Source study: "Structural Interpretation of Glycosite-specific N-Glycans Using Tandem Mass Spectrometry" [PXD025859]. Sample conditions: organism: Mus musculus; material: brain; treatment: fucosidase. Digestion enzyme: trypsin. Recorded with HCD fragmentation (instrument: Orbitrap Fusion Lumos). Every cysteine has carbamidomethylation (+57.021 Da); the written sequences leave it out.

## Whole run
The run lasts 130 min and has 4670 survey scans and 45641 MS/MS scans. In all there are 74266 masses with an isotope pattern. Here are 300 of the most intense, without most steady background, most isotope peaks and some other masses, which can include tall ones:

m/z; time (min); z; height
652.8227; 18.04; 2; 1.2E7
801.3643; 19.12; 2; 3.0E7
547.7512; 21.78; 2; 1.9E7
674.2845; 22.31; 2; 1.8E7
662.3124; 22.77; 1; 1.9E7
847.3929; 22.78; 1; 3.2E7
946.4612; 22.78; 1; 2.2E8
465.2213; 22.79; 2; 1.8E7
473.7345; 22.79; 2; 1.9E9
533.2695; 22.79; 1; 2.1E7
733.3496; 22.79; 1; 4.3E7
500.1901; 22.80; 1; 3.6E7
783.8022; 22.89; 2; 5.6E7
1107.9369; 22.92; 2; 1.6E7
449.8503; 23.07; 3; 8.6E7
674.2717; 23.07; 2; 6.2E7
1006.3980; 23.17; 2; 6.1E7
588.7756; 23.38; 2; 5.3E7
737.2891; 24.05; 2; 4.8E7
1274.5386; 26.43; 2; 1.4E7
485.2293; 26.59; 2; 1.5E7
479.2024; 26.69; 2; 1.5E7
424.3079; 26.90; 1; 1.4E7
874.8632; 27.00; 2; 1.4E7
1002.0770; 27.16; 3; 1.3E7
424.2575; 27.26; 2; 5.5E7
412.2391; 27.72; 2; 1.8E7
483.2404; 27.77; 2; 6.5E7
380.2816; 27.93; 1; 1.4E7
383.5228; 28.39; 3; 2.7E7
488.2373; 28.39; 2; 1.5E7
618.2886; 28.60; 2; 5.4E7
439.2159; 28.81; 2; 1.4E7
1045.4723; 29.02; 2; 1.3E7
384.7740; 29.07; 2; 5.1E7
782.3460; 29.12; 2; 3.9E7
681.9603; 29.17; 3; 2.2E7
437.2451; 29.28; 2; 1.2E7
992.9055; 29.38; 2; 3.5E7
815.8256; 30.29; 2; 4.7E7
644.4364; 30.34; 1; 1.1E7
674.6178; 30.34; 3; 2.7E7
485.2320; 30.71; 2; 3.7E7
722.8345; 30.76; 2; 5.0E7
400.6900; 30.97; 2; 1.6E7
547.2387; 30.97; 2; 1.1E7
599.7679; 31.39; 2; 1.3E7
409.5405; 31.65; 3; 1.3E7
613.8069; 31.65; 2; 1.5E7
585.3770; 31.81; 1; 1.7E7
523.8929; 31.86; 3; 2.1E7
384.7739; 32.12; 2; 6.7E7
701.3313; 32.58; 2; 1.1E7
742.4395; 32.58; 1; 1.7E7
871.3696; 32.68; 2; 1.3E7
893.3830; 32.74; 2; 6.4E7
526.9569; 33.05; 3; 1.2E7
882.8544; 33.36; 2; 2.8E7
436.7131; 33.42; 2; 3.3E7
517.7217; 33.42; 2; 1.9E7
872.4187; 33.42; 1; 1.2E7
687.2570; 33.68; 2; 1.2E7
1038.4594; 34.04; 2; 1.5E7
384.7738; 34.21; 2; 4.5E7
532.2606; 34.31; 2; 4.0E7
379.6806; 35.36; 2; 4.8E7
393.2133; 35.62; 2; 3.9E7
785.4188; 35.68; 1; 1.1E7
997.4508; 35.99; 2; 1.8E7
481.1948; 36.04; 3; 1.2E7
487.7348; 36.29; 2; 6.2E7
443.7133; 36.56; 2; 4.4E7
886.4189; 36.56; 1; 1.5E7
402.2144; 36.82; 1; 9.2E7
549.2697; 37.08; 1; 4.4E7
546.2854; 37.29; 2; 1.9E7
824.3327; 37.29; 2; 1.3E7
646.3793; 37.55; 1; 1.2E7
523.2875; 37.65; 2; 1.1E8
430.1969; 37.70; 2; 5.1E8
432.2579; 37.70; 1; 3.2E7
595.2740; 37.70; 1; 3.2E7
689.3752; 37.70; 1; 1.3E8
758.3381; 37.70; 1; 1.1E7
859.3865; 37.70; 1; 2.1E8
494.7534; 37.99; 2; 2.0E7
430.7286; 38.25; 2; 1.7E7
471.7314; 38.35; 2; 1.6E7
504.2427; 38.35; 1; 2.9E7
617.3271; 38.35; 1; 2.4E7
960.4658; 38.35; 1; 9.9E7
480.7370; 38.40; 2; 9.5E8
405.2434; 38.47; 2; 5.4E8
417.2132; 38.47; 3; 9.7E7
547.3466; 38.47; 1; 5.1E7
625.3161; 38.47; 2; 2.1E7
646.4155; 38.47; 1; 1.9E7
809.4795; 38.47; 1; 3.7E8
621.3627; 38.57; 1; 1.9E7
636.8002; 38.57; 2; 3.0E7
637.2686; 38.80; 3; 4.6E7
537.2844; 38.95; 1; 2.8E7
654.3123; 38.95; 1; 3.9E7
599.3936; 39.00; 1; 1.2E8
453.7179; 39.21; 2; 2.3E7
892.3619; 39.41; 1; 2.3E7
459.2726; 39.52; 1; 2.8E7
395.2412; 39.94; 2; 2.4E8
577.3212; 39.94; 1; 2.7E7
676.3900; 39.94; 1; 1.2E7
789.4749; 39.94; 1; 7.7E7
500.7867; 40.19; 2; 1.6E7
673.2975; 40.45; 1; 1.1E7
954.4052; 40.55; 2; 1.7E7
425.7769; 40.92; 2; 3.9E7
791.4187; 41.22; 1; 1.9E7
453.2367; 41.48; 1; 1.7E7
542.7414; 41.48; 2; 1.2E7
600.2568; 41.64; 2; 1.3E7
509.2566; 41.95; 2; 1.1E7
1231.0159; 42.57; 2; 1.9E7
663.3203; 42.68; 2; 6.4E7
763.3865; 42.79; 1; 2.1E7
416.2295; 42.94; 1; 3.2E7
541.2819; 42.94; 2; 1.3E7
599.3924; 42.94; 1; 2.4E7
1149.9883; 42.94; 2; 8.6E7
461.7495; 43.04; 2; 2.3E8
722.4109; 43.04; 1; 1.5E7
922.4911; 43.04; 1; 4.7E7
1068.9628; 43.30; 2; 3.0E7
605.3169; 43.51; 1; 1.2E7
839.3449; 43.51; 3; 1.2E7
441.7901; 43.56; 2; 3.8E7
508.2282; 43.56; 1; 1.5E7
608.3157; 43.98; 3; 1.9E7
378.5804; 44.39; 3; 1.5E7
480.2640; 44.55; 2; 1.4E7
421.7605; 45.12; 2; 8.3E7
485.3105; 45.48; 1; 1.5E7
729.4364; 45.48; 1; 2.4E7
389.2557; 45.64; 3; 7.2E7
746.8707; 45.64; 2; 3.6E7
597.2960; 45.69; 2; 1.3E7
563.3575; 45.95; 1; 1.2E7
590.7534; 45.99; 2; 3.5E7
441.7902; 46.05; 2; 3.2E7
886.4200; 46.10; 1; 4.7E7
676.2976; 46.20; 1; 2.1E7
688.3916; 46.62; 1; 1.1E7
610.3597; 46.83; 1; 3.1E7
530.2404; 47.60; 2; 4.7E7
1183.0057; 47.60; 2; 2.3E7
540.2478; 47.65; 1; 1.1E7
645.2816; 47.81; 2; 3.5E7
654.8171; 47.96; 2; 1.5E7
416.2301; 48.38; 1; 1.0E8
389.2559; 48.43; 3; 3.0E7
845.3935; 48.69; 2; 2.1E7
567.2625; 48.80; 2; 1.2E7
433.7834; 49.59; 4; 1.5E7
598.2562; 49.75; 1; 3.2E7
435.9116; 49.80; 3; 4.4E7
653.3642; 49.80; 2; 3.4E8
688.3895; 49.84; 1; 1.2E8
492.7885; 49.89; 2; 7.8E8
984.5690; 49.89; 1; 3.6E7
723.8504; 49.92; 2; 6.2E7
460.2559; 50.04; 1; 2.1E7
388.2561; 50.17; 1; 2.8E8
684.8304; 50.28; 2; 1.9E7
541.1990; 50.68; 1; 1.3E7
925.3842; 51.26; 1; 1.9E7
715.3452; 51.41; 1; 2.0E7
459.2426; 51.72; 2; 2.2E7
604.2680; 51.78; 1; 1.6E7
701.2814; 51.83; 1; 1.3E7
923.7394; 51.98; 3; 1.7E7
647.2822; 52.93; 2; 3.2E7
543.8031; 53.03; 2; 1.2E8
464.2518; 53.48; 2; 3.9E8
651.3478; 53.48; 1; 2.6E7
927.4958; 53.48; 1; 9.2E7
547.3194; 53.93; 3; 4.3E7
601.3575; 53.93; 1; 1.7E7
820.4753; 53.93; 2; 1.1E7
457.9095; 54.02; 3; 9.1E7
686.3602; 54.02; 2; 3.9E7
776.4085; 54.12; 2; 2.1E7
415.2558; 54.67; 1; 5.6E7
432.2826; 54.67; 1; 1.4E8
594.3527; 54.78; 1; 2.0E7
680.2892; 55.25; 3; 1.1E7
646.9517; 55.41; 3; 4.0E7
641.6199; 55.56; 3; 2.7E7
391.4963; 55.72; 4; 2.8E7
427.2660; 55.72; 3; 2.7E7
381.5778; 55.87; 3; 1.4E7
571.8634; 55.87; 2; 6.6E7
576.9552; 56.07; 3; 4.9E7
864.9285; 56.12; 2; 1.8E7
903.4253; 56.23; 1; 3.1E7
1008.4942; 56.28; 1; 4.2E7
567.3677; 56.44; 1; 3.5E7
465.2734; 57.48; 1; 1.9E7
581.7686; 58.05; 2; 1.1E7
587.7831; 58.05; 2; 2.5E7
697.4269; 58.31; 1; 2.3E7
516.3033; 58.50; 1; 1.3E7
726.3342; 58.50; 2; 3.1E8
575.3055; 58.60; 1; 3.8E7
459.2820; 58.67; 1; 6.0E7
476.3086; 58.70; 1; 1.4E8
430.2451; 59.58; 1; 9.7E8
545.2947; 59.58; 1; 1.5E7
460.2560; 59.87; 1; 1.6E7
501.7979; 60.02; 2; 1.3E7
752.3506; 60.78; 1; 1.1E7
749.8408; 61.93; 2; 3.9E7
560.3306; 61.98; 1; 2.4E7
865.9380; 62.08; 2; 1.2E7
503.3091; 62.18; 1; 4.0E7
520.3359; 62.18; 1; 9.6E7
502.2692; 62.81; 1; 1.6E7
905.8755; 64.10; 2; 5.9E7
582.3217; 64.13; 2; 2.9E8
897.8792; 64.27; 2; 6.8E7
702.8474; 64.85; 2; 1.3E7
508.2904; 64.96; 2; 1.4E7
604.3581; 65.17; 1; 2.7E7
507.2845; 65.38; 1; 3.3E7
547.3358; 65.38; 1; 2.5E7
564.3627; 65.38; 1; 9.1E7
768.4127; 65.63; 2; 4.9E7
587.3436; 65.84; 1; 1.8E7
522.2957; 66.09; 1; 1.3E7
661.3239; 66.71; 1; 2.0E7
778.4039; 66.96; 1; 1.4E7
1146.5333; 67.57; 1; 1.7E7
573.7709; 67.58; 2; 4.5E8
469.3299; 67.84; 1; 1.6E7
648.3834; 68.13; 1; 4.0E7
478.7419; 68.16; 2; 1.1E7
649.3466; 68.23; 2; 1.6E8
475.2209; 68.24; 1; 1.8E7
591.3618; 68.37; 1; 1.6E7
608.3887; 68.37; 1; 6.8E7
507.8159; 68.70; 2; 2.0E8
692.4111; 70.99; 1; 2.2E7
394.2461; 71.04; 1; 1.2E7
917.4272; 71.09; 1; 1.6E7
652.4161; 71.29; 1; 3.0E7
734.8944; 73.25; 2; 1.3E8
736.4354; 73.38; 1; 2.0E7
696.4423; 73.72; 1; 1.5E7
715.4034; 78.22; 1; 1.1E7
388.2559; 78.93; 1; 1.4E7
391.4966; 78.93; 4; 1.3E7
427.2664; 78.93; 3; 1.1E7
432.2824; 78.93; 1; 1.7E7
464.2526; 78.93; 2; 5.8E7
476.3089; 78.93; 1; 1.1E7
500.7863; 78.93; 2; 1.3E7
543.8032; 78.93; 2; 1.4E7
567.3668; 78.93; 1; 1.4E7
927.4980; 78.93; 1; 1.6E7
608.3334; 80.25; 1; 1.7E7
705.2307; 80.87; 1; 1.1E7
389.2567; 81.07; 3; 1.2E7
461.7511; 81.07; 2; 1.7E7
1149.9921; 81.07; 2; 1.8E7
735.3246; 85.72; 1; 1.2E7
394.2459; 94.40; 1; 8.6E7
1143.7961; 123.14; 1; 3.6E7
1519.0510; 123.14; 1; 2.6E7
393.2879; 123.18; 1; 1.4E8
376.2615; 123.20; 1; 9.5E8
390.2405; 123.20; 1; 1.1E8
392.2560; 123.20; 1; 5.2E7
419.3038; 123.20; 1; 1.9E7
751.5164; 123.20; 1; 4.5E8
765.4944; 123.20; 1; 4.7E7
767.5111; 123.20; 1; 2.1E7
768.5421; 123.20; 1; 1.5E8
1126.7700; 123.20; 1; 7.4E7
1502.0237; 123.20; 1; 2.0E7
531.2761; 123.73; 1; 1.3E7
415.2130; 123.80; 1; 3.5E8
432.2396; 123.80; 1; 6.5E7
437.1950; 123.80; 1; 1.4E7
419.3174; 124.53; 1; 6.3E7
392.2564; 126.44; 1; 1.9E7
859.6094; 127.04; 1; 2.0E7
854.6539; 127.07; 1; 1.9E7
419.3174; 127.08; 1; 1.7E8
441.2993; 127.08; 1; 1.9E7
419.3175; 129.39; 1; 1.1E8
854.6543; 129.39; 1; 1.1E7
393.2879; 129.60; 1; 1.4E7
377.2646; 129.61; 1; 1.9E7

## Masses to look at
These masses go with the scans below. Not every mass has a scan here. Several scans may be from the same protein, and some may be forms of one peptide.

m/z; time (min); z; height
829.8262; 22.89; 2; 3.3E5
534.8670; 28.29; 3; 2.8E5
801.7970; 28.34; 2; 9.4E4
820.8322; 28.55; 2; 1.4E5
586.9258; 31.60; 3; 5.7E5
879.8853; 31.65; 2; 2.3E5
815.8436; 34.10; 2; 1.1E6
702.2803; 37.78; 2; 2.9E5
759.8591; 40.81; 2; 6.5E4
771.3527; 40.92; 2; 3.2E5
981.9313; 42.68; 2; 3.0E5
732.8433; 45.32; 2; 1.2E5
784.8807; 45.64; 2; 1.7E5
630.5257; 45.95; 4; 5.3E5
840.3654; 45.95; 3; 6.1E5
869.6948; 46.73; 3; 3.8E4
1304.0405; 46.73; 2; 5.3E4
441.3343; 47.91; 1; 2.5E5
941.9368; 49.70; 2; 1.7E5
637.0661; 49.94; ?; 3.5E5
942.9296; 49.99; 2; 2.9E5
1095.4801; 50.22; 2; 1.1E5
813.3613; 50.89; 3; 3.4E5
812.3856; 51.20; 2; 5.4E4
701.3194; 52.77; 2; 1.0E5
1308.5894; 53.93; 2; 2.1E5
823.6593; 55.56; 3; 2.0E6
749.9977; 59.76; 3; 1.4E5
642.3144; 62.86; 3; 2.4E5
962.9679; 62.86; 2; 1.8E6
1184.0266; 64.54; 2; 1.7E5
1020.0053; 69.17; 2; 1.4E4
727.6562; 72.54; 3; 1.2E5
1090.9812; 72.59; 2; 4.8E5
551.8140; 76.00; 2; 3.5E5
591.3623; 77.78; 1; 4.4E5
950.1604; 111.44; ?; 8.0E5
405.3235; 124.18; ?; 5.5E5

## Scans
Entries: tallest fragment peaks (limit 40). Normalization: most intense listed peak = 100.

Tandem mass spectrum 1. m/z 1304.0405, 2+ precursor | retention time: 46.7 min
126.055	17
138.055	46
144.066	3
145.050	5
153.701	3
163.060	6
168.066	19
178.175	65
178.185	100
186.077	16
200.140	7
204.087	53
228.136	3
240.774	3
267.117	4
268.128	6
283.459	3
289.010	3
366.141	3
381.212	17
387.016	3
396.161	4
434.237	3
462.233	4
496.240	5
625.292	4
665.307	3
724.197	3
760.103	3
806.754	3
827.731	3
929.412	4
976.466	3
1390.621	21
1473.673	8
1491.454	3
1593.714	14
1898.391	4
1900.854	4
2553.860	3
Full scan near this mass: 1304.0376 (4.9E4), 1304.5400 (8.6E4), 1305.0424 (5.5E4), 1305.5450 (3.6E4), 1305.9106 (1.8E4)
Assignments: 204.087 (HexNAc), 138.055 (HexNAc fragment), 1390.621 (Y0), 168.066 (HexNAc-2H2O), 186.077 (HexNAc-H2O), 1593.714 (Y1), 625.292 (y5), 267.117 (a2), 462.233 (y4), 929.412 (b7), 396.161 (b3), 366.141 (HexHexNAc), 144.066 (HexNAc fragment)
Sequences that fit:
1) MYTLEQYNNSK with an N-glycan of about 1216 Da, composition not settled - 90%
From: Protein ELFN1 (Elfn1, Q8C8T7)

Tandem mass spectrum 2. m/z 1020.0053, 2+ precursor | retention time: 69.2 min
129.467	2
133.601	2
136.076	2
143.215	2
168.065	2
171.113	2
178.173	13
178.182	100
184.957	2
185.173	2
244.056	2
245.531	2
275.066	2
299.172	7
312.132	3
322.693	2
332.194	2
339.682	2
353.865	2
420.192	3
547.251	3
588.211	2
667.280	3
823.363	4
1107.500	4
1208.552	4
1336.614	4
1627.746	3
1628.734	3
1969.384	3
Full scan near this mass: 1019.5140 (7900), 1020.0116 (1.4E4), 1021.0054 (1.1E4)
Assignments: 299.172 (b3), 1107.500 (y9), 823.363 (y6), 1336.614 (y11), 1208.552 (y10), 547.251 (y4), 1627.746 (y13), 171.113 (b2), 136.076 (immonium Y)
Sequences that fit:
1) AVQLYQQTANVFENEER - 99%
From: Gamma-soluble NSF attachment protein (Napg, Q9CWZ7)

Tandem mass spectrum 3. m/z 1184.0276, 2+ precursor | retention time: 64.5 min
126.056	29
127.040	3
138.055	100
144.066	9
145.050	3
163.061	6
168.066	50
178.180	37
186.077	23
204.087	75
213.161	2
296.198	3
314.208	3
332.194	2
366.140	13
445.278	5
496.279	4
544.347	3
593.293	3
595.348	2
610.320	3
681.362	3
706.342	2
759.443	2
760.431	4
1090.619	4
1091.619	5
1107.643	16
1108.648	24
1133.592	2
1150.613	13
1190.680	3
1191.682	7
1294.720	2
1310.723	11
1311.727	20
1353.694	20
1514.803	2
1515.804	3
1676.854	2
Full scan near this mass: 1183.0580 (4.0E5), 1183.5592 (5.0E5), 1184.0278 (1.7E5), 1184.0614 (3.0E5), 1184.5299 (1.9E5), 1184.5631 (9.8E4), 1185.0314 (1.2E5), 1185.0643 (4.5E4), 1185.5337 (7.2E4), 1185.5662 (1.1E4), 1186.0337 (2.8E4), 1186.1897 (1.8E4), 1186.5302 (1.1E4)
Assignments: 138.055 (HexNAc fragment), 204.087 (HexNAc), 168.066 (HexNAc-2H2O), 186.077 (HexNAc-H2O), 1353.694 (Y1), 366.140 (HexHexNAc), 1150.613 (Y0), 144.066 (HexNAc fragment), 445.278 (y4), 544.347 (y5), 213.161 (VL internal), 706.342 (b6), 332.194 (y3)
Sequences that fit:
1) YN[+1216.4229]LSEVLQGK - 90%
From: Isoform 3 of Aspartyl/asparaginyl beta-hydroxylase (Asph, Q8BSY0-3) (or a close relative)

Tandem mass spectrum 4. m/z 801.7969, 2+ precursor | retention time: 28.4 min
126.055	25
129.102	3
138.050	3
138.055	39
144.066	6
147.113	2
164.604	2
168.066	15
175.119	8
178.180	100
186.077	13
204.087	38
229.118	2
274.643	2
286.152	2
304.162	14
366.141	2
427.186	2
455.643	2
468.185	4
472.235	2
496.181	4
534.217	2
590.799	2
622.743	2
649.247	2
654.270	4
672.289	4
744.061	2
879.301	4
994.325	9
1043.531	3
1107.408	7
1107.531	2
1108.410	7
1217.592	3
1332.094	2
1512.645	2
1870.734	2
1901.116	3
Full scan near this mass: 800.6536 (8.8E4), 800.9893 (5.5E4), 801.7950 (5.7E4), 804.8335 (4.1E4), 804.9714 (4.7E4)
Assignments: 304.162 (y2), 994.325 (y8), 175.119 (y1), 1107.408 (y9), 1108.410 (y9 isotope), 496.181 (b5), 468.185 (a5), 879.301 (y7), 534.217 (y4), 649.247 (y5), 622.743 (y10++), 286.152 (y2-H2O)
Sequences that fit:
1) DGEGHLDDDDDDER - 99%
From: Tuftelin-interacting protein 11 (Tfip11, Q9ERA6)

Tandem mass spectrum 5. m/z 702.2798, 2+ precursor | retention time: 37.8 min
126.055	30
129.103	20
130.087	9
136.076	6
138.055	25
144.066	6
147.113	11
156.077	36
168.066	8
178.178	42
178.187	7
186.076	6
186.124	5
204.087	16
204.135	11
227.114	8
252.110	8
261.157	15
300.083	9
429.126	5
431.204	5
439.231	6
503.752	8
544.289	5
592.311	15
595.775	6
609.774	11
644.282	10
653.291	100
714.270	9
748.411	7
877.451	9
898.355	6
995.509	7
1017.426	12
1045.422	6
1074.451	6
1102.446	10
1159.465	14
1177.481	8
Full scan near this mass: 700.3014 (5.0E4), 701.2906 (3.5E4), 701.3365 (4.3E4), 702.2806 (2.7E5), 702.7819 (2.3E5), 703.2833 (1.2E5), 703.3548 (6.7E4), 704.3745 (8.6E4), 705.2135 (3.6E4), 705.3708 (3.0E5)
Assignments: 653.291 (precursor-H3PO4++), 129.103 (y1-H2O), 592.311 (y6), 261.157 (y3), 1159.465 (b11-H3PO4), 204.135 (y2), 147.113 (y1), 1102.446 (b10-H3PO4), 714.270 (b6-H3PO4), 300.083 (b3-H3PO4), 877.451 (y8), 130.087 (y1-NH3), 503.752 (y9++), 748.411 (y7), 1045.422 (b9-H3PO4), 439.231 (y8++), 595.775 (y11-H3PO4++), 898.355 (b8-H3PO4), 429.126 (b4-H3PO4), 186.124 (y2-H2O)
Sequences that fit:
1) DS[+79.9663]DEERPSFGGK - 99%
From: Tuftelin-interacting protein 11 (Tfip11, Q9ERA6)

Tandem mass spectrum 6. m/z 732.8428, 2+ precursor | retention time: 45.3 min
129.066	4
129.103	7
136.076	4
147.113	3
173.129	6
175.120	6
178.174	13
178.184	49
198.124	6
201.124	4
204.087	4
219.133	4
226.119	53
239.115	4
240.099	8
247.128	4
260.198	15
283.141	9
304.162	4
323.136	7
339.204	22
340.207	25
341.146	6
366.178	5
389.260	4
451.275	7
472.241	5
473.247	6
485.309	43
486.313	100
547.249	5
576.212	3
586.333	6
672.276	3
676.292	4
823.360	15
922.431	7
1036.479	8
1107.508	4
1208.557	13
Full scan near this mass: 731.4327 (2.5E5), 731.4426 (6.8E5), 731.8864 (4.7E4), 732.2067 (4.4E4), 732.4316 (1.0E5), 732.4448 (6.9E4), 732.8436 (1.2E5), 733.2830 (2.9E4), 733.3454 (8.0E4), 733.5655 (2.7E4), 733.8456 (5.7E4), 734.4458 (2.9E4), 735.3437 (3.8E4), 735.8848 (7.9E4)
Against scan 2, this peptide measures about 574.33 Da lighter. Recurring here: that scan's y4, y6, y9 and y10.
Assignments: 823.360 (y6), 1208.557 (y10), 1036.479 (y8), 240.099 (b2-NH3), 922.431 (y7), 341.146 (b3-NH3), 175.120 (y1), 547.249 (y4), 1107.508 (y9), 304.162 (y2), 239.115 (b2-H2O), 676.292 (y5)
Sequences that fit:
1) QQTANVFENEER - 99%
From: Gamma-soluble NSF attachment protein (Napg, Q9CWZ7)

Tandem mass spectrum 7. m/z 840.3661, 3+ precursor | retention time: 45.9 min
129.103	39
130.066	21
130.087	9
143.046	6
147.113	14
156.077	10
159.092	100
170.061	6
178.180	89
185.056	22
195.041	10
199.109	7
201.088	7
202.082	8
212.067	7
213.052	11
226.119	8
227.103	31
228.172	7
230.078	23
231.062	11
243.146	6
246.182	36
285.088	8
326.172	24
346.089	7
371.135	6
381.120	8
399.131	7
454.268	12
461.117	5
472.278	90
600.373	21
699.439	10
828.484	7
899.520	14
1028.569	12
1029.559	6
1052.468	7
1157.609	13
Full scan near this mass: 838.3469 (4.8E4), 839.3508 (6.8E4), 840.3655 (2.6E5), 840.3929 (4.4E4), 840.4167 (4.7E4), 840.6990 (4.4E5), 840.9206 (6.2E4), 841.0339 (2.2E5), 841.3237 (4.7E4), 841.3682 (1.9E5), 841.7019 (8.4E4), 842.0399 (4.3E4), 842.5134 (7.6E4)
Assignments: 159.092 (immonium W), 472.278 (y4), 129.103 (y1-H2O), 246.182 (y2), 227.103 (PE internal), 326.172 (PEV internal), 230.078 (b2), 600.373 (y5), 899.520 (y8), 147.113 (y1), 1157.609 (y10), 454.268 (y4-H2O), 1028.569 (y9), 231.062 (DD internal), 213.052 (b2-NH3), 699.439 (y6), 130.087 (y1-NH3), 202.082 (a2), 228.172 (y2-H2O), 199.109 (PE-CO internal), 828.484 (y7), 399.131 (b3-NH3), 201.088 (EA internal), 1052.468 (y18++), 212.067 (b2-H2O), 346.089 (DDD internal), 243.146 (NK internal), 461.117 (DDDD internal)
Sequences that fit:
1) DNWDDDDDENKEEAEVKPEVK - 99%
From: Eukaryotic translation initiation factor 3 subunit J-A (Eif3j1, Q3UGC7) (or a close relative)

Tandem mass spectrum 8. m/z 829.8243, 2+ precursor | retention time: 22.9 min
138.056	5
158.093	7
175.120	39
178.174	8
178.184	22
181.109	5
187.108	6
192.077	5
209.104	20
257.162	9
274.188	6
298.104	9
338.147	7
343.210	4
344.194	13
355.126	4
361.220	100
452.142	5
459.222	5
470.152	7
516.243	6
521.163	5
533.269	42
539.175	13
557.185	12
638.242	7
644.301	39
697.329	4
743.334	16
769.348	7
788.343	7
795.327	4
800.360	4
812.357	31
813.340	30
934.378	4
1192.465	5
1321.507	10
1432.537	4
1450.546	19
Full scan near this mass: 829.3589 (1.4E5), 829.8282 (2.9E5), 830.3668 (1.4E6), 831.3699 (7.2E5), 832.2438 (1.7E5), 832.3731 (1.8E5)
Assignments: 175.120 (y1), 209.104 (b2), 1450.546 (y11), 1321.507 (y10), 338.147 (b3), 158.093 (y1-NH3), 181.109 (a2), 1192.465 (y9), 1432.537 (y11-H2O), 934.378 (y7)
Sequences that fit:
1) AHEEEEEEEEENR - 90%
From: Protein scribble homolog (Scrib, Q80U72)

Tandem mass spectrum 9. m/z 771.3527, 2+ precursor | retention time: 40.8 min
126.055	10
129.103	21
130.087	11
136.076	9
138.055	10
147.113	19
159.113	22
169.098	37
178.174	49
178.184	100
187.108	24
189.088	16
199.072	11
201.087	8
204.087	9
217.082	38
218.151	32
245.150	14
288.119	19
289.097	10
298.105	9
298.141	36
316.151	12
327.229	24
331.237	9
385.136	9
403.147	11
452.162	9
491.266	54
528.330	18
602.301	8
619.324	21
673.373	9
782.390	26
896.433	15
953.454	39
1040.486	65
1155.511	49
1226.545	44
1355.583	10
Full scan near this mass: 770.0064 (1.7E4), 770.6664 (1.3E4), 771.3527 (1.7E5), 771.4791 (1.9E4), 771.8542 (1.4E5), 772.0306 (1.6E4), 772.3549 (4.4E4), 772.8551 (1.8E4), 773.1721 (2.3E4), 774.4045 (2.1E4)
Assignments: 1040.486 (y9), 491.266 (y4), 1155.511 (y10), 1226.545 (y11), 953.454 (y8), 217.082 (SE internal), 169.098 (b2-H2O), 298.141 (b3-H2O), 218.151 (y2), 782.390 (y6), 187.108 (b2), 159.113 (a2), 129.103 (y1-H2O), 619.324 (y5), 147.113 (y1), 288.119 (SEA internal), 189.088 (SE-CO internal), 896.433 (y7), 316.151 (b3), 403.147 (SEAD internal), 199.072 (SE-H2O internal), 130.087 (y1-NH3), 1355.583 (y12), 289.097 (QC internal), 136.076 (immonium Y), 331.237 (y3), 452.162 (YQC internal), 602.301 (y5-NH3), 201.087 (EA internal)
Sequences that fit:
1) VSEADSGNYQCIAK - 99%
From: Neuronal cell adhesion molecule (Nrcam, Q810U4)

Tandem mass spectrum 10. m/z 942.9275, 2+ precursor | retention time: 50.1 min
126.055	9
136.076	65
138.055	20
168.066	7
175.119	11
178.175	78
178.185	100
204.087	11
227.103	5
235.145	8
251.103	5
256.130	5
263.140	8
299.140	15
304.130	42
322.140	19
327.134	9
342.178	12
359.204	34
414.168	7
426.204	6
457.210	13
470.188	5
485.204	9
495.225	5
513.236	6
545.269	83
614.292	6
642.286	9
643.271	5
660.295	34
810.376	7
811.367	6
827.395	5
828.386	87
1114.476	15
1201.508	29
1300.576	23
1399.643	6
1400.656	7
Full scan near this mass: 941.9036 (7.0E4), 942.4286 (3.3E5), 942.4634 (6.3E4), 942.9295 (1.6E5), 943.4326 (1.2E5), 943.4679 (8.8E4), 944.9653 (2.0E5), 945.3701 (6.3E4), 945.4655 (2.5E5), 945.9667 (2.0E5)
Assignments: 828.386 (y8), 545.269 (y5), 136.076 (immonium Y), 304.130 (b3-H2O), 359.204 (y3), 660.295 (y6), 1201.508 (y12), 1300.576 (y13), 322.140 (b3), 299.140 (YY-CO internal), 1114.476 (y11), 457.210 (a4), 342.178 (y3-NH3), 175.119 (y1), 327.134 (YY internal), 485.204 (b4), 642.286 (y6-H2O), 263.140 (YV internal), 235.145 (YV-CO internal), 1400.656 (y14 isotope), 810.376 (y8-H2O), 414.168 (SYY internal), 513.236 (SYYV internal), 1399.643 (y14), 426.204 (YYV internal), 811.367 (y8-NH3), 227.103 (EP internal), 470.188 (PAN[+0.9840]GE internal), 827.395 (b8), 251.103 (SY internal), 643.271 (y6-NH3)
Sequences that fit:
1) ASYYVVSGNDPAN[+0.9840]GEPSR with an M+1 precursor - 80%
2) other - 20%
From: Microtubule-associated protein 1A (Map1a, Q9QYR6), if the peptide is right

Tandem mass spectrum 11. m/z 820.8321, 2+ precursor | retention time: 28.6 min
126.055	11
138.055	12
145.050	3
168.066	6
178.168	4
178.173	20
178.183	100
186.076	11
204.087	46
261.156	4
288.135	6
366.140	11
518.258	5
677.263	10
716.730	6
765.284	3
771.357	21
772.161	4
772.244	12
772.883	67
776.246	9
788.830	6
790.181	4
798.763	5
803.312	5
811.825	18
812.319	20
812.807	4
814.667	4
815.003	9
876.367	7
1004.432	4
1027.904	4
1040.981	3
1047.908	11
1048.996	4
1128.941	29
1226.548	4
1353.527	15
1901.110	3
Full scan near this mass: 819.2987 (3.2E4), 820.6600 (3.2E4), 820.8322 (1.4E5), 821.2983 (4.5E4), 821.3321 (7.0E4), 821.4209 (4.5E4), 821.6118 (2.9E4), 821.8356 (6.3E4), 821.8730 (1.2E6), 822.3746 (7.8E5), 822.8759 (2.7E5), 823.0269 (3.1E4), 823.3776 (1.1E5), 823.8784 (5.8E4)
Assignments: 812.319 (precursor-NH3++), 811.825 (precursor-H2O++), 1353.527 (y12), 677.263 (y12++), 876.367 (y8), 788.830 (precursor-CH4SO++), 288.135 (b2), 518.258 (y4), 261.156 (y2), 1004.432 (y9), 765.284 (b6)
Sequences that fit:
1) WTSDM[+15.9949]QGDGEEQNK - 80%
2) other - 20%
From: 14-3-3 protein epsilon (Ywhae, P62259), if the peptide is right

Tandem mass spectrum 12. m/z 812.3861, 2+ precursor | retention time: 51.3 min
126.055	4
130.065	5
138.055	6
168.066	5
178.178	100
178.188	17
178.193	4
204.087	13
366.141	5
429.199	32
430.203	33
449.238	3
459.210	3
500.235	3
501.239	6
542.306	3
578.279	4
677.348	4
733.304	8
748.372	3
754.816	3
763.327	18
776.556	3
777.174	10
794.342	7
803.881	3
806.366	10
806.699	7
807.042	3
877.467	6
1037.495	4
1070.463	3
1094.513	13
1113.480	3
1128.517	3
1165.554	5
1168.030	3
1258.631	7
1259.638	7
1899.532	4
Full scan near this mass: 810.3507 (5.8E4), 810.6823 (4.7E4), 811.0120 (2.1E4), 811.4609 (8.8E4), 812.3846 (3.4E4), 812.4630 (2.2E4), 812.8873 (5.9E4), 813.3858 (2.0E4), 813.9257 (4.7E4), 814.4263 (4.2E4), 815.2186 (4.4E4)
Assignments: 1094.513 (y10), 877.467 (y8), 1165.554 (y11), 578.279 (y5), 677.348 (y6), 1037.495 (y9), 449.238 (y4), 459.210 (b4)
Sequences that fit:
1) EESLAGCSLVESQSK - 90%
From: Immunoglobulin superfamily containing leucine-rich repeat protein 2 (Islr2, Q5RKR3)

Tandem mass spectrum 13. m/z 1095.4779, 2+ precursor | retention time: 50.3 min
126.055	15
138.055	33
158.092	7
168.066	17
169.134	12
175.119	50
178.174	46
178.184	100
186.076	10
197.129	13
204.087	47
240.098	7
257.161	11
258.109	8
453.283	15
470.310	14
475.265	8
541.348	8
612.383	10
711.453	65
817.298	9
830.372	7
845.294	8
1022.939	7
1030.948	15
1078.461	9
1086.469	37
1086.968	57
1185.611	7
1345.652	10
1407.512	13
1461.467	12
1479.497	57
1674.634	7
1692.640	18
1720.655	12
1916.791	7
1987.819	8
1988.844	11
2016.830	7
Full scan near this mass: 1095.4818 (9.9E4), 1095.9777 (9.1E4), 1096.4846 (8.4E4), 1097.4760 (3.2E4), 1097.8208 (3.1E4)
Assignments: 711.453 (y7), 1086.968 (precursor-NH3++), 1479.497 (b13), 175.119 (y1), 1086.469 (precursor-H2O++), 1692.640 (a16), 453.283 (y4-NH3), 1030.948 (y19++), 470.310 (y4), 197.129 (PV internal), 169.134 (PV-CO internal), 1720.655 (b16), 257.161 (y2-NH3), 1345.652 (y13), 612.383 (y6), 817.298 (a7), 258.109 (b2), 541.348 (y5), 845.294 (b7), 240.098 (b2-H2O), 158.092 (y1-NH3)
Sequences that fit:
1) EQSGEYECSASNDVAAPVVR plus a sodium ion in place of a proton (+21.982 Da), site not determined - 90%
From: Neurotrimin (Ntm, Q99PJ0)

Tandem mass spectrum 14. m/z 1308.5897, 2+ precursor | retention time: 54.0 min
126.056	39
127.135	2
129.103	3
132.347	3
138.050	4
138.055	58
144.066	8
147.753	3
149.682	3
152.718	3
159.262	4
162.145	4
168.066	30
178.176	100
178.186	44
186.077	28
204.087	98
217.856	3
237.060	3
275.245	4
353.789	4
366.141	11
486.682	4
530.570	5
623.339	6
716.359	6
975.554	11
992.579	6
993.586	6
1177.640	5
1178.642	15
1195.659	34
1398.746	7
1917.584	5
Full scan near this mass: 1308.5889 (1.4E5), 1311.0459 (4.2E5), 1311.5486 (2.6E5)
Assignments: nothing assigned
Sequences that fit: not identified

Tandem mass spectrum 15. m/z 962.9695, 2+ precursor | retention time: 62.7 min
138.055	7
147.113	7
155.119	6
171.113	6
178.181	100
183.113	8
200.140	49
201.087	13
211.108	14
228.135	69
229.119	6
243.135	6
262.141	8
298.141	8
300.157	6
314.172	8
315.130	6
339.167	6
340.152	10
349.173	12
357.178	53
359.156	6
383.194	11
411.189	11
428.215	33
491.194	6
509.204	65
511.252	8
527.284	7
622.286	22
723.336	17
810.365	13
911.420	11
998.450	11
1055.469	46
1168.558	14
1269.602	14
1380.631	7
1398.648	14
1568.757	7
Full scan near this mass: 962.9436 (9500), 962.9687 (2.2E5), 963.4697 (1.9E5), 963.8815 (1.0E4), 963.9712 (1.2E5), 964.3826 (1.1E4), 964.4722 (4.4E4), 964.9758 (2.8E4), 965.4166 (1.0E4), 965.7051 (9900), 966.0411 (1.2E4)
Assignments: 228.135 (b2), 509.204 (y4), 357.178 (b3), 200.140 (a2), 1055.469 (y10), 428.215 (b4), 622.286 (y5), 723.336 (y6), 1168.558 (y11), 1269.602 (y12), 211.108 (b2-NH3), 1398.648 (y13), 810.365 (y7), 201.087 (EA internal), 349.173 (y3), 911.420 (y8), 998.450 (y9), 411.189 (b4-NH3), 340.152 (b3-NH3), 262.141 (y2), 314.172 (LEA internal), 527.284 (b5), 1568.757 (y15), 147.113 (y1), 1380.631 (y13-H2O), 243.135 (LE internal), 339.167 (b3-H2O), 171.113 (AV internal), 229.119 (VE internal), 300.157 (EAV internal), 491.194 (y4-H2O)
Sequences that fit:
1) NLEAVETLGSTSTICSDK - 99%
From: Sodium/potassium-transporting ATPase subunit alpha-3 (Atp1a3, Q6PIC6) (or a close relative)

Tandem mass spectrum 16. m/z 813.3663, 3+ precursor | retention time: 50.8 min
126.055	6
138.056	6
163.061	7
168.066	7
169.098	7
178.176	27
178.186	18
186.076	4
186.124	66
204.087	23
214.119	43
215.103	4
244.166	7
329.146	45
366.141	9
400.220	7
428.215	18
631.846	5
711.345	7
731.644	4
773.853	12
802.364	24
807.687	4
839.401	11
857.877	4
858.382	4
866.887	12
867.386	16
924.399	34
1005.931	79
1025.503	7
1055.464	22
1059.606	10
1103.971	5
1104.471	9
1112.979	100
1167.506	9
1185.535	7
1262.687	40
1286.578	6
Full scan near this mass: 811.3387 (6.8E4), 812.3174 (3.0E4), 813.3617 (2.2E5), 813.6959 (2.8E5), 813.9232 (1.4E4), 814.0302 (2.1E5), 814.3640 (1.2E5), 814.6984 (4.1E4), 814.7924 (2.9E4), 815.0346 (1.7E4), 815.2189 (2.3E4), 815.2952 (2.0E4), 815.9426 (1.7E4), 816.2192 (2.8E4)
Assignments: 1112.979 (y19++), 1005.931 (y17++), 186.124 (a2), 329.146 (b3), 214.119 (b2), 924.399 (y16++), 802.364 (y14++), 1055.464 (y18++), 428.215 (b4), 867.386 (y15++ isotope), 773.853 (y13++), 866.887 (y15++), 839.401 (y7), 1104.471 (y19-NH3++), 1025.503 (y9), 1185.535 (y10), 244.166 (y2), 711.345 (y6), 400.220 (a4), 1286.578 (y11), 1103.971 (y19-H2O++), 858.382 (y15-H2O++ isotope), 807.687 (precursor-NH3+++), 215.103 (VD internal), 857.877 (y15-H2O++)
Sequences that fit:
1) NVDVYDEGPYTCSVQTDNHPK - 90%
From: Neurotrimin (Ntm, Q99PJ0) (or a close relative)

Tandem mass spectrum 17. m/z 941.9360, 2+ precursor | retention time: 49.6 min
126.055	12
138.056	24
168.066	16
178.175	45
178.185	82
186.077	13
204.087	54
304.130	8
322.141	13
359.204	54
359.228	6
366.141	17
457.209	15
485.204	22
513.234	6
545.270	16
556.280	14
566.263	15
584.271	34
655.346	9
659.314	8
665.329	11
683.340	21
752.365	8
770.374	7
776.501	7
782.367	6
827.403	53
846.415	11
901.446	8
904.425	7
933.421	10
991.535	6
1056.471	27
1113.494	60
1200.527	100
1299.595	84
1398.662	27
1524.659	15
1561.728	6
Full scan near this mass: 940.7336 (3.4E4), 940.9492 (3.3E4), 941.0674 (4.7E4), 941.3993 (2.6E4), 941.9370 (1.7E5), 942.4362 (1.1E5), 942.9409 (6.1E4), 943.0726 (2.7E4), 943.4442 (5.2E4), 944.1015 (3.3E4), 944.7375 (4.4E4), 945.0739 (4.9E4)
Assignments: 1200.527 (y12), 1299.595 (y13), 1113.494 (y11), 359.204 (y3), 827.403 (b8), 584.271 (b5), 1056.471 (b10), 1398.662 (y14), 485.204 (b4), 683.340 (b6), 545.270 (y5), 566.263 (b5-H2O), 1524.659 (b15), 457.209 (a4), 556.280 (a5), 322.141 (b3), 665.329 (b6-H2O), 933.421 (precursor-NH3++), 655.346 (a6), 659.314 (y6), 304.130 (b3-H2O), 752.365 (b7-H2O), 770.374 (b7), 1561.728 (y15), 513.234 (SYYV internal)
Sequences that fit:
1) ASYYVVSGNDPANGEPSR - 99%
From: Microtubule-associated protein 1A (Map1a, Q9QYR6)

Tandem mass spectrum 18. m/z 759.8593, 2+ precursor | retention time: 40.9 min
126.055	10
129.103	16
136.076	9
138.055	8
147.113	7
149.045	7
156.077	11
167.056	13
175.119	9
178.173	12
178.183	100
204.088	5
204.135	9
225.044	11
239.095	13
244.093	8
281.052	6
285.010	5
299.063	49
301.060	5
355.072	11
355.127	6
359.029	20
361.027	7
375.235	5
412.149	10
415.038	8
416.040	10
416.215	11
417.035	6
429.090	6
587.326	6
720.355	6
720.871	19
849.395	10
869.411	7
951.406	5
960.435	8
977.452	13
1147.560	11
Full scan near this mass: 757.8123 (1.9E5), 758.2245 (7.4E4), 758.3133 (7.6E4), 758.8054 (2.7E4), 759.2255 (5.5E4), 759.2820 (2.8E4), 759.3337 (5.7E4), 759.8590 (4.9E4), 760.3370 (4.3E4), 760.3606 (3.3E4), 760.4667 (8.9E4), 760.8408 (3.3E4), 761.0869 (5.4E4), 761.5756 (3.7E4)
Assignments: 977.452 (y8), 1147.560 (y10), 849.395 (y7), 412.149 (b4-NH3), 175.119 (y1), 244.093 (b2), 960.435 (y8-NH3), 720.355 (y6), 355.127 (b3-NH3), 375.235 (y3)
Sequences that fit:
1) QDQGLQEETDTVR - 99%
From: Testis-specific Y-encoded-like protein 4 (Tspyl4, Q8VD63)

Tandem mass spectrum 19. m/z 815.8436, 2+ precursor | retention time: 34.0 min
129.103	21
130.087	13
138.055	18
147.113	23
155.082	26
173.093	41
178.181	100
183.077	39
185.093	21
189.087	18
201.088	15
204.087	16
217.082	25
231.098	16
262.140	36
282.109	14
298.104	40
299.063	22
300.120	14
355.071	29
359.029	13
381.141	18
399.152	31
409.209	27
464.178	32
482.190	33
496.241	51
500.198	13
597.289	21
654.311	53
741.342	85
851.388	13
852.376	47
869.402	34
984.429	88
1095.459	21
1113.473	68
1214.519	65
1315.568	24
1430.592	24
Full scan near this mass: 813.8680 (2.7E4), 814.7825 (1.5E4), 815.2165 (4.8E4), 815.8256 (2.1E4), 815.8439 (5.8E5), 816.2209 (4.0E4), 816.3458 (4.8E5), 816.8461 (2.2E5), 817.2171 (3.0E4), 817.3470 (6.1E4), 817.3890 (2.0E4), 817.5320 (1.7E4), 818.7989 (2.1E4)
Assignments: 984.429 (y9), 741.342 (y7), 1113.473 (y10), 1214.519 (y11), 654.311 (y6), 496.241 (y4), 852.376 (y8-NH3), 173.093 (a2), 298.104 (b3-H2O), 183.077 (b2-H2O), 262.140 (y2), 869.402 (y8), 399.152 (b4-H2O), 409.209 (y3), 217.082 (DT internal), 1430.592 (y13), 1315.568 (y12), 147.113 (y1), 1095.459 (y10-H2O), 129.103 (y1-H2O), 597.289 (y5), 189.087 (TS internal), 231.098 (TE internal), 201.088 (b2), 851.388 (y8-H2O), 130.087 (y1-NH3), 500.198 (b5-H2O)
Sequences that fit:
1) EADTTEDQSGTSFDK - 99%
From: Sodium/potassium-transporting ATPase subunit alpha-3 (Atp1a3, Q6PIC6)

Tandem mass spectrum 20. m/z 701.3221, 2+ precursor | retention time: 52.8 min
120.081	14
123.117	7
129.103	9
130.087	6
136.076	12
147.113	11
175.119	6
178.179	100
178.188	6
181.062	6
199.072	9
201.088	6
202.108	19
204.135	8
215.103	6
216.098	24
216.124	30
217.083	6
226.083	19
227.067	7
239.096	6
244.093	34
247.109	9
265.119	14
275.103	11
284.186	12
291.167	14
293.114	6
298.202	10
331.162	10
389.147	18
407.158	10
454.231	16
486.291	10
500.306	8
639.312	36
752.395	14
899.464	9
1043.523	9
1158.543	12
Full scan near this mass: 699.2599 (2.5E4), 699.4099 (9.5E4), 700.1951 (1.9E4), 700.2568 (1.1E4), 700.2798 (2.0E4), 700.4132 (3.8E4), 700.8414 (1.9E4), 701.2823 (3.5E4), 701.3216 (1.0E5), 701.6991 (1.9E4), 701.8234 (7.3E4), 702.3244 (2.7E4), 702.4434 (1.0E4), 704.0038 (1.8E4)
Assignments: 639.312 (y6), 244.093 (b2), 216.098 (a2), 226.083 (b2-H2O), 454.231 (y4), 120.081 (immonium F), 752.395 (y7), 291.167 (y3), 136.076 (immonium Y), 1158.543 (y11), 147.113 (y1), 407.158 (DGSF internal), 1043.523 (y10), 899.464 (y8), 129.103 (y1-H2O), 204.135 (y2), 227.067 (b2-NH3), 130.087 (y1-NH3)
Sequences that fit:
1) NEDGSFIGQYSGK - 99%
From: Neuronal cell adhesion molecule (Nrcam, Q810U4) (or a close relative)

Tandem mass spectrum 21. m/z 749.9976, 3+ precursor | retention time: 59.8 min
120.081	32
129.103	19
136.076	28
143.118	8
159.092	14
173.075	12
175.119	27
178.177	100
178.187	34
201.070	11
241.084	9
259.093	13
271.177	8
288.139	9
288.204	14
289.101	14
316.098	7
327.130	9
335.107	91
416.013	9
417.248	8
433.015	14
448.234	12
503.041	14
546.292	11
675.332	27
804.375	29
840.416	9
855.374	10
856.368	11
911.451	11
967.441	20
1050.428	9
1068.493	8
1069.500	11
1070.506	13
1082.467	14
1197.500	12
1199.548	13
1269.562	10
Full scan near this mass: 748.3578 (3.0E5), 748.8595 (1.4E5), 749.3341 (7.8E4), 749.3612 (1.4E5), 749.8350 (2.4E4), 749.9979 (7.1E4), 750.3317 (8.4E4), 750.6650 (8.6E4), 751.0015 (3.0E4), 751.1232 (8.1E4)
Assignments: 120.081 (immonium F), 804.375 (y6), 136.076 (immonium Y), 675.332 (y5), 175.119 (y1), 967.441 (y7), 1082.467 (y8), 288.204 (y2), 1197.500 (y9), 546.292 (y4), 327.130 (GPGD internal), 271.177 (y2-NH3), 417.248 (y3)
Sequences that fit:
1) FKGPGDTSNFDDYEEEEIR - 99%
From: cAMP-dependent protein kinase catalytic subunit alpha (Prkaca, P05132)

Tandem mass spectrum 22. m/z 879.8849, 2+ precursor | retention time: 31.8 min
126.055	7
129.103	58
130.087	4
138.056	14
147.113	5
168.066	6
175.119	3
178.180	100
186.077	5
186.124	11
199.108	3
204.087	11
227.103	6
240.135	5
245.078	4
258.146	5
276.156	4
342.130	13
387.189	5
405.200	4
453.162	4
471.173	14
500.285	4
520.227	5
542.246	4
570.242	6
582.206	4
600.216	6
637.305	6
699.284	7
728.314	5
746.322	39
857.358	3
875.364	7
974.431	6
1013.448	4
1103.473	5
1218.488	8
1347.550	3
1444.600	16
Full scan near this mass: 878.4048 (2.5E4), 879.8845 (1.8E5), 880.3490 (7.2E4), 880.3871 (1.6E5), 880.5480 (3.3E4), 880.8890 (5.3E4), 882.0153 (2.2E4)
Assignments: 129.103 (y1-H2O), 746.322 (y6), 1444.600 (y12), 471.173 (PEDE internal), 342.130 (PED internal), 875.364 (y7), 699.284 (PEDEVE internal), 974.431 (y8), 600.216 (PEDEE internal), 570.242 (PEDEV internal), 258.146 (y2-H2O), 387.189 (y3-H2O), 520.227 (y4), 147.113 (y1), 1103.473 (y9), 728.314 (y6-H2O), 276.156 (y2), 130.087 (y1-NH3), 405.200 (y3), 1013.448 (b9), 1347.550 (y11), 857.358 (y7-H2O)
Sequences that fit:
1) EGKPEDEVEPEDEEK - 98%
From: Transcription elongation factor A protein-like 3 (Tceal3, Q8R0A5)

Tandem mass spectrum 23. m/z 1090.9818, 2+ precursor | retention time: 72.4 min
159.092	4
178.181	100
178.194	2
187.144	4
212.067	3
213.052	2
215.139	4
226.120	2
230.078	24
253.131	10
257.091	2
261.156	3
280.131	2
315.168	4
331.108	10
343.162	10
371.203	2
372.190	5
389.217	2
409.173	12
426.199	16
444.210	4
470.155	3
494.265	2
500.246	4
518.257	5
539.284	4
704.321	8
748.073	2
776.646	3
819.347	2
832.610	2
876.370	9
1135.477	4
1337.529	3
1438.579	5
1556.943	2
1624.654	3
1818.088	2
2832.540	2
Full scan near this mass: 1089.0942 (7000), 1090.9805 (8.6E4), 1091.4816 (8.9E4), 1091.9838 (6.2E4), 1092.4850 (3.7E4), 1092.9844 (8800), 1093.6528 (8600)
Assignments: 230.078 (b2), 426.199 (b4-H2O), 343.162 (b3), 876.370 (y8), 704.321 (y6), 518.257 (y4), 372.190 (y3-NH3), 1438.579 (y13), 500.246 (y4-H2O), 215.139 (LT internal), 159.092 (immonium W), 444.210 (b4), 187.144 (LT-CO internal), 315.168 (a3), 539.284 (b5-H2O), 1135.477 (y10), 1624.654 (y14), 261.156 (y2), 212.067 (b2-H2O), 1337.529 (y12), 819.347 (y7), 389.217 (y3), 371.203 (y3-H2O), 213.052 (b2-NH3)
Sequences that fit:
1) DNLTLWTSDMQGDGEEQNK - 99%
From: 14-3-3 protein epsilon (Ywhae, P62259)

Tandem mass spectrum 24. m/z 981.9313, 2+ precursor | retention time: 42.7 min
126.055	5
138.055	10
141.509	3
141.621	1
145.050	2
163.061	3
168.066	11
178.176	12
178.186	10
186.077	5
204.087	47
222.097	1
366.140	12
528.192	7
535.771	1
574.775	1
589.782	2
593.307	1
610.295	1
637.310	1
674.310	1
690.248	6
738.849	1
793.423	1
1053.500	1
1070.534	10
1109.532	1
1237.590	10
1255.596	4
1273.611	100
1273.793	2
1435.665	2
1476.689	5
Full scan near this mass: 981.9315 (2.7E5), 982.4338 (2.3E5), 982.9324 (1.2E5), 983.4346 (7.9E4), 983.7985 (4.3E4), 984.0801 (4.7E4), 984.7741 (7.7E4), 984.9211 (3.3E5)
Assignments: 1273.611 (Y1), 204.087 (HexNAc), 366.140 (HexHexNAc), 168.066 (HexNAc-2H2O), 138.055 (HexNAc fragment), 1070.534 (Y0), 528.192 (Hex2HexNAc), 186.077 (HexNAc-H2O), 1476.689 (Y2), 738.849 (Y2++), 637.310 (Y1++), 793.423 (y7), 535.771 (Y0++), 593.307 (y5)
Sequences that fit:
1) N[+892.3172]YTVVMSTR - 90%
From: Mammalian ependymin-related protein 1 (Epdr1, Q99M71)

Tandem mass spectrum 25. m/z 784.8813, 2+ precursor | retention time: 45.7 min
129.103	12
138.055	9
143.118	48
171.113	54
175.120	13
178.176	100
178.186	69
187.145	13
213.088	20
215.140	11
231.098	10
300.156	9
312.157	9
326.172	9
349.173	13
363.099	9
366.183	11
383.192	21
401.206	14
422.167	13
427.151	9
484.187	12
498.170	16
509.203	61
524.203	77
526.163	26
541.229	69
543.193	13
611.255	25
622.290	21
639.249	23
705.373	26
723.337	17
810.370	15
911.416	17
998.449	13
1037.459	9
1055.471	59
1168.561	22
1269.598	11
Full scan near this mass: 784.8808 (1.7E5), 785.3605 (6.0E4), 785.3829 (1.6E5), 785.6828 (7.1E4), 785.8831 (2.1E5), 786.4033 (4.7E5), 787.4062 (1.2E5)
Against scan 15, the neutral mass is about 356.18 Da lighter. The peaks in common include that scan's y5, y6, y7, y8, y9, y10, y11 and y12. Moved by the same mass: that scan's b5 to 171.113 (b2 here).
Assignments: 509.203 (y4), 1055.471 (y10), 171.113 (b2), 143.118 (a2), 1168.561 (y11), 622.290 (y5), 383.192 (b4-H2O), 213.088 (ET-H2O internal), 723.337 (y6), 911.416 (y8), 810.370 (y7), 401.206 (b4), 187.145 (TL-CO internal), 349.173 (y3), 998.449 (y9), 129.103 (y1-H2O), 1269.598 (y12), 215.140 (TL internal), 231.098 (ET internal), 300.156 (b3), 363.099 (CSD internal), 1037.459 (y10-H2O)
Sequences that fit:
1) AVETLGSTSTICSDK - 99%
From: Sodium/potassium-transporting ATPase subunit alpha-3 (Atp1a3, Q6PIC6) (or a close relative)

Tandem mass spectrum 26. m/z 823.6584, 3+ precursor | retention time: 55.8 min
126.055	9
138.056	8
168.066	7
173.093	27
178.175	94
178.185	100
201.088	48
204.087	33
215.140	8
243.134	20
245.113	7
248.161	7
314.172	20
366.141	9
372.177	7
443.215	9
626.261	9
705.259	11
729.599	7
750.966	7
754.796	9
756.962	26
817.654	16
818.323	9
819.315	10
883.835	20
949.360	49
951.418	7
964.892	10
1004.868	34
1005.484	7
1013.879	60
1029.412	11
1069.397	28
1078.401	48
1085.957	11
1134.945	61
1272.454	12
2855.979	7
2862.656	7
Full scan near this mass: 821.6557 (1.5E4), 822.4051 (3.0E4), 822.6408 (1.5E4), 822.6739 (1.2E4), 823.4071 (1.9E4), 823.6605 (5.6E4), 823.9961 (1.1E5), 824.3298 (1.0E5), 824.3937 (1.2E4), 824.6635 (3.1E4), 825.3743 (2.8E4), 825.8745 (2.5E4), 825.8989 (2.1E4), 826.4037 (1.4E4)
Assignments: 1134.945 (y18++), 1013.879 (y16++), 949.360 (y15++), 201.088 (b2), 1078.401 (y17++), 1004.868 (y16-H2O++), 1069.397 (y17-H2O++), 173.093 (a2), 756.962 (y18+++), 883.835 (y14++), 243.134 (EL internal), 314.172 (b3), 817.654 (precursor-H2O+++), 1272.454 (y10), 1085.957 (y18-H3PO4++), 705.259 (y11++), 1029.412 (y17-H3PO4++), 964.892 (y16-H3PO4++), 819.315 (y13++), 754.796 (y12++), 443.215 (b4), 215.140 (EL-CO internal), 372.177 (ELE internal), 245.113 (y4-NH3++), 248.161 (y2)
Sequences that fit:
1) AELEEMEEVHPS[+79.9663]DEEEEETK - 55%
2) AELEEMEEVHPSDEEEEET[+79.9663]K - 15%
3) other - 30%
Positional isomers that this scan does not fully resolve.
From: Microtubule-associated protein 1A (Map1a, Q9QYR6), if the peptide is right

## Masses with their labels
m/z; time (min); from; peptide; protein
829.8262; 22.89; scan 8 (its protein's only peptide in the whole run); AHEEEEEEEEENR; Scrib (rests on one peptide)
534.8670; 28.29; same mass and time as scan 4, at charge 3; DGEGHLDDDDDDER; Tfip11
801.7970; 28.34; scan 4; DGEGHLDDDDDDER; Tfip11
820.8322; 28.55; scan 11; WTSDM[+15.9949]QGDGEEQNK (uncertain); Ywhae, if the peptide is right
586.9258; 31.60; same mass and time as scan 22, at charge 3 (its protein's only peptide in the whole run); EGKPEDEVEPEDEEK; Tceal3 (rests on one peptide)
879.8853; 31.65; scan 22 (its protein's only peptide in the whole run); EGKPEDEVEPEDEEK; Tceal3 (rests on one peptide)
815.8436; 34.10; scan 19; EADTTEDQSGTSFDK; Atp1a3
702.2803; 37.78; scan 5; DS[+79.9663]DEERPSFGGK; Tfip11
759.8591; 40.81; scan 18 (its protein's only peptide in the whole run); QDQGLQEETDTVR; Tspyl4 (rests on one peptide)
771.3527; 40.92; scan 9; VSEADSGNYQCIAK; Nrcam
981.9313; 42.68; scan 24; N[+892.3172]YTVVMSTR; Epdr1
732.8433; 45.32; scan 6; QQTANVFENEER; Napg
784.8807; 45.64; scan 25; AVETLGSTSTICSDK; Atp1a3 (or a close relative)
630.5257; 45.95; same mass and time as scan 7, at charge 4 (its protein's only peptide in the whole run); DNWDDDDDENKEEAEVKPEVK; Eif3j1 (or a close relative) (rests on one peptide)
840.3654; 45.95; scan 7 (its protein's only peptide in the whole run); DNWDDDDDENKEEAEVKPEVK; Eif3j1 (or a close relative) (rests on one peptide)
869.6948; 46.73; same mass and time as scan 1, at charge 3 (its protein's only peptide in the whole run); MYTLEQYNNSK carrying about 1216 Da of N-glycan of unsettled composition; Elfn1 (rests on one peptide)
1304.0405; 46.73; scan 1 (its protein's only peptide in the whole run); MYTLEQYNNSK carrying about 1216 Da of N-glycan of unsettled composition; Elfn1 (rests on one peptide)
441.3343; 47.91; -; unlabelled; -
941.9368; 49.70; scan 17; ASYYVVSGNDPANGEPSR; Map1a
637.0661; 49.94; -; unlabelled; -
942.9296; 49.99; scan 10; ASYYVVSGNDPAN[+0.9840]GEPSR with an M+1 precursor (uncertain); Map1a, if the peptide is right
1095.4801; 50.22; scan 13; EQSGEYECSASNDVAAPVVR and a sodium ion in place of a proton (+21.982 Da), position not fixed by the fragments; Ntm
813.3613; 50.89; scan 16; NVDVYDEGPYTCSVQTDNHPK; Ntm (or a close relative)
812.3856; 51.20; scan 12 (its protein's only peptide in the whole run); EESLAGCSLVESQSK; Islr2 (rests on one peptide)
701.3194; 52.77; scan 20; NEDGSFIGQYSGK; Nrcam (or a close relative)
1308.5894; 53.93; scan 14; unlabelled; -
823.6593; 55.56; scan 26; AELEEMEEVHPS[+79.9663]DEEEEETK (uncertain); Map1a, if the peptide is right
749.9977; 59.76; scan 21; FKGPGDTSNFDDYEEEEIR; Prkaca
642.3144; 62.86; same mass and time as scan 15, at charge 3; NLEAVETLGSTSTICSDK; Atp1a3 (or a close relative)
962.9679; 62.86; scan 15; NLEAVETLGSTSTICSDK; Atp1a3 (or a close relative)
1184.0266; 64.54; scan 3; YN[+1216.4229]LSEVLQGK; Asph (or a close relative)
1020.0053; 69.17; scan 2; AVQLYQQTANVFENEER; Napg
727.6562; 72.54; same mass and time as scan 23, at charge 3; DNLTLWTSDMQGDGEEQNK; Ywhae
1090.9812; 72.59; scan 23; DNLTLWTSDMQGDGEEQNK; Ywhae
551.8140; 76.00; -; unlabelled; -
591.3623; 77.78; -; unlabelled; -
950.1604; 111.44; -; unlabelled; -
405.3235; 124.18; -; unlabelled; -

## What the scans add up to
- Scans 2 and 6: 2 peptides of Gamma-soluble NSF attachment protein (Napg, Q9CWZ7). These scans cover residues 133-149 of its 312 residues.
- Scans 4 and 5: 2 peptides of Tuftelin-interacting protein 11 (Tfip11, Q9ERA6). These scans cover residues 9-22 and 59-70 of its 838 residues.
- Scans 9 and 20: 2 peptides of Neuronal cell adhesion molecule (Nrcam, Q810U4). These scans cover residues 324-337 and 1219-1231 of its 1256 residues. 1 of the peptides could also come from a close relative.
- Scans 13 and 16: 2 peptides of Neurotrimin (Ntm, Q99PJ0). These scans cover residues 104-124 and 194-213 of its 344 residues. 1 of the peptides could also come from a close relative.
- Scans 15, 19 and 25: 3 peptides of Sodium/potassium-transporting ATPase subunit alpha-3 (Atp1a3, Q6PIC6). These scans cover residues 350-367 and 389-403 of its 1013 residues. 2 of the peptides could also come from a close relative.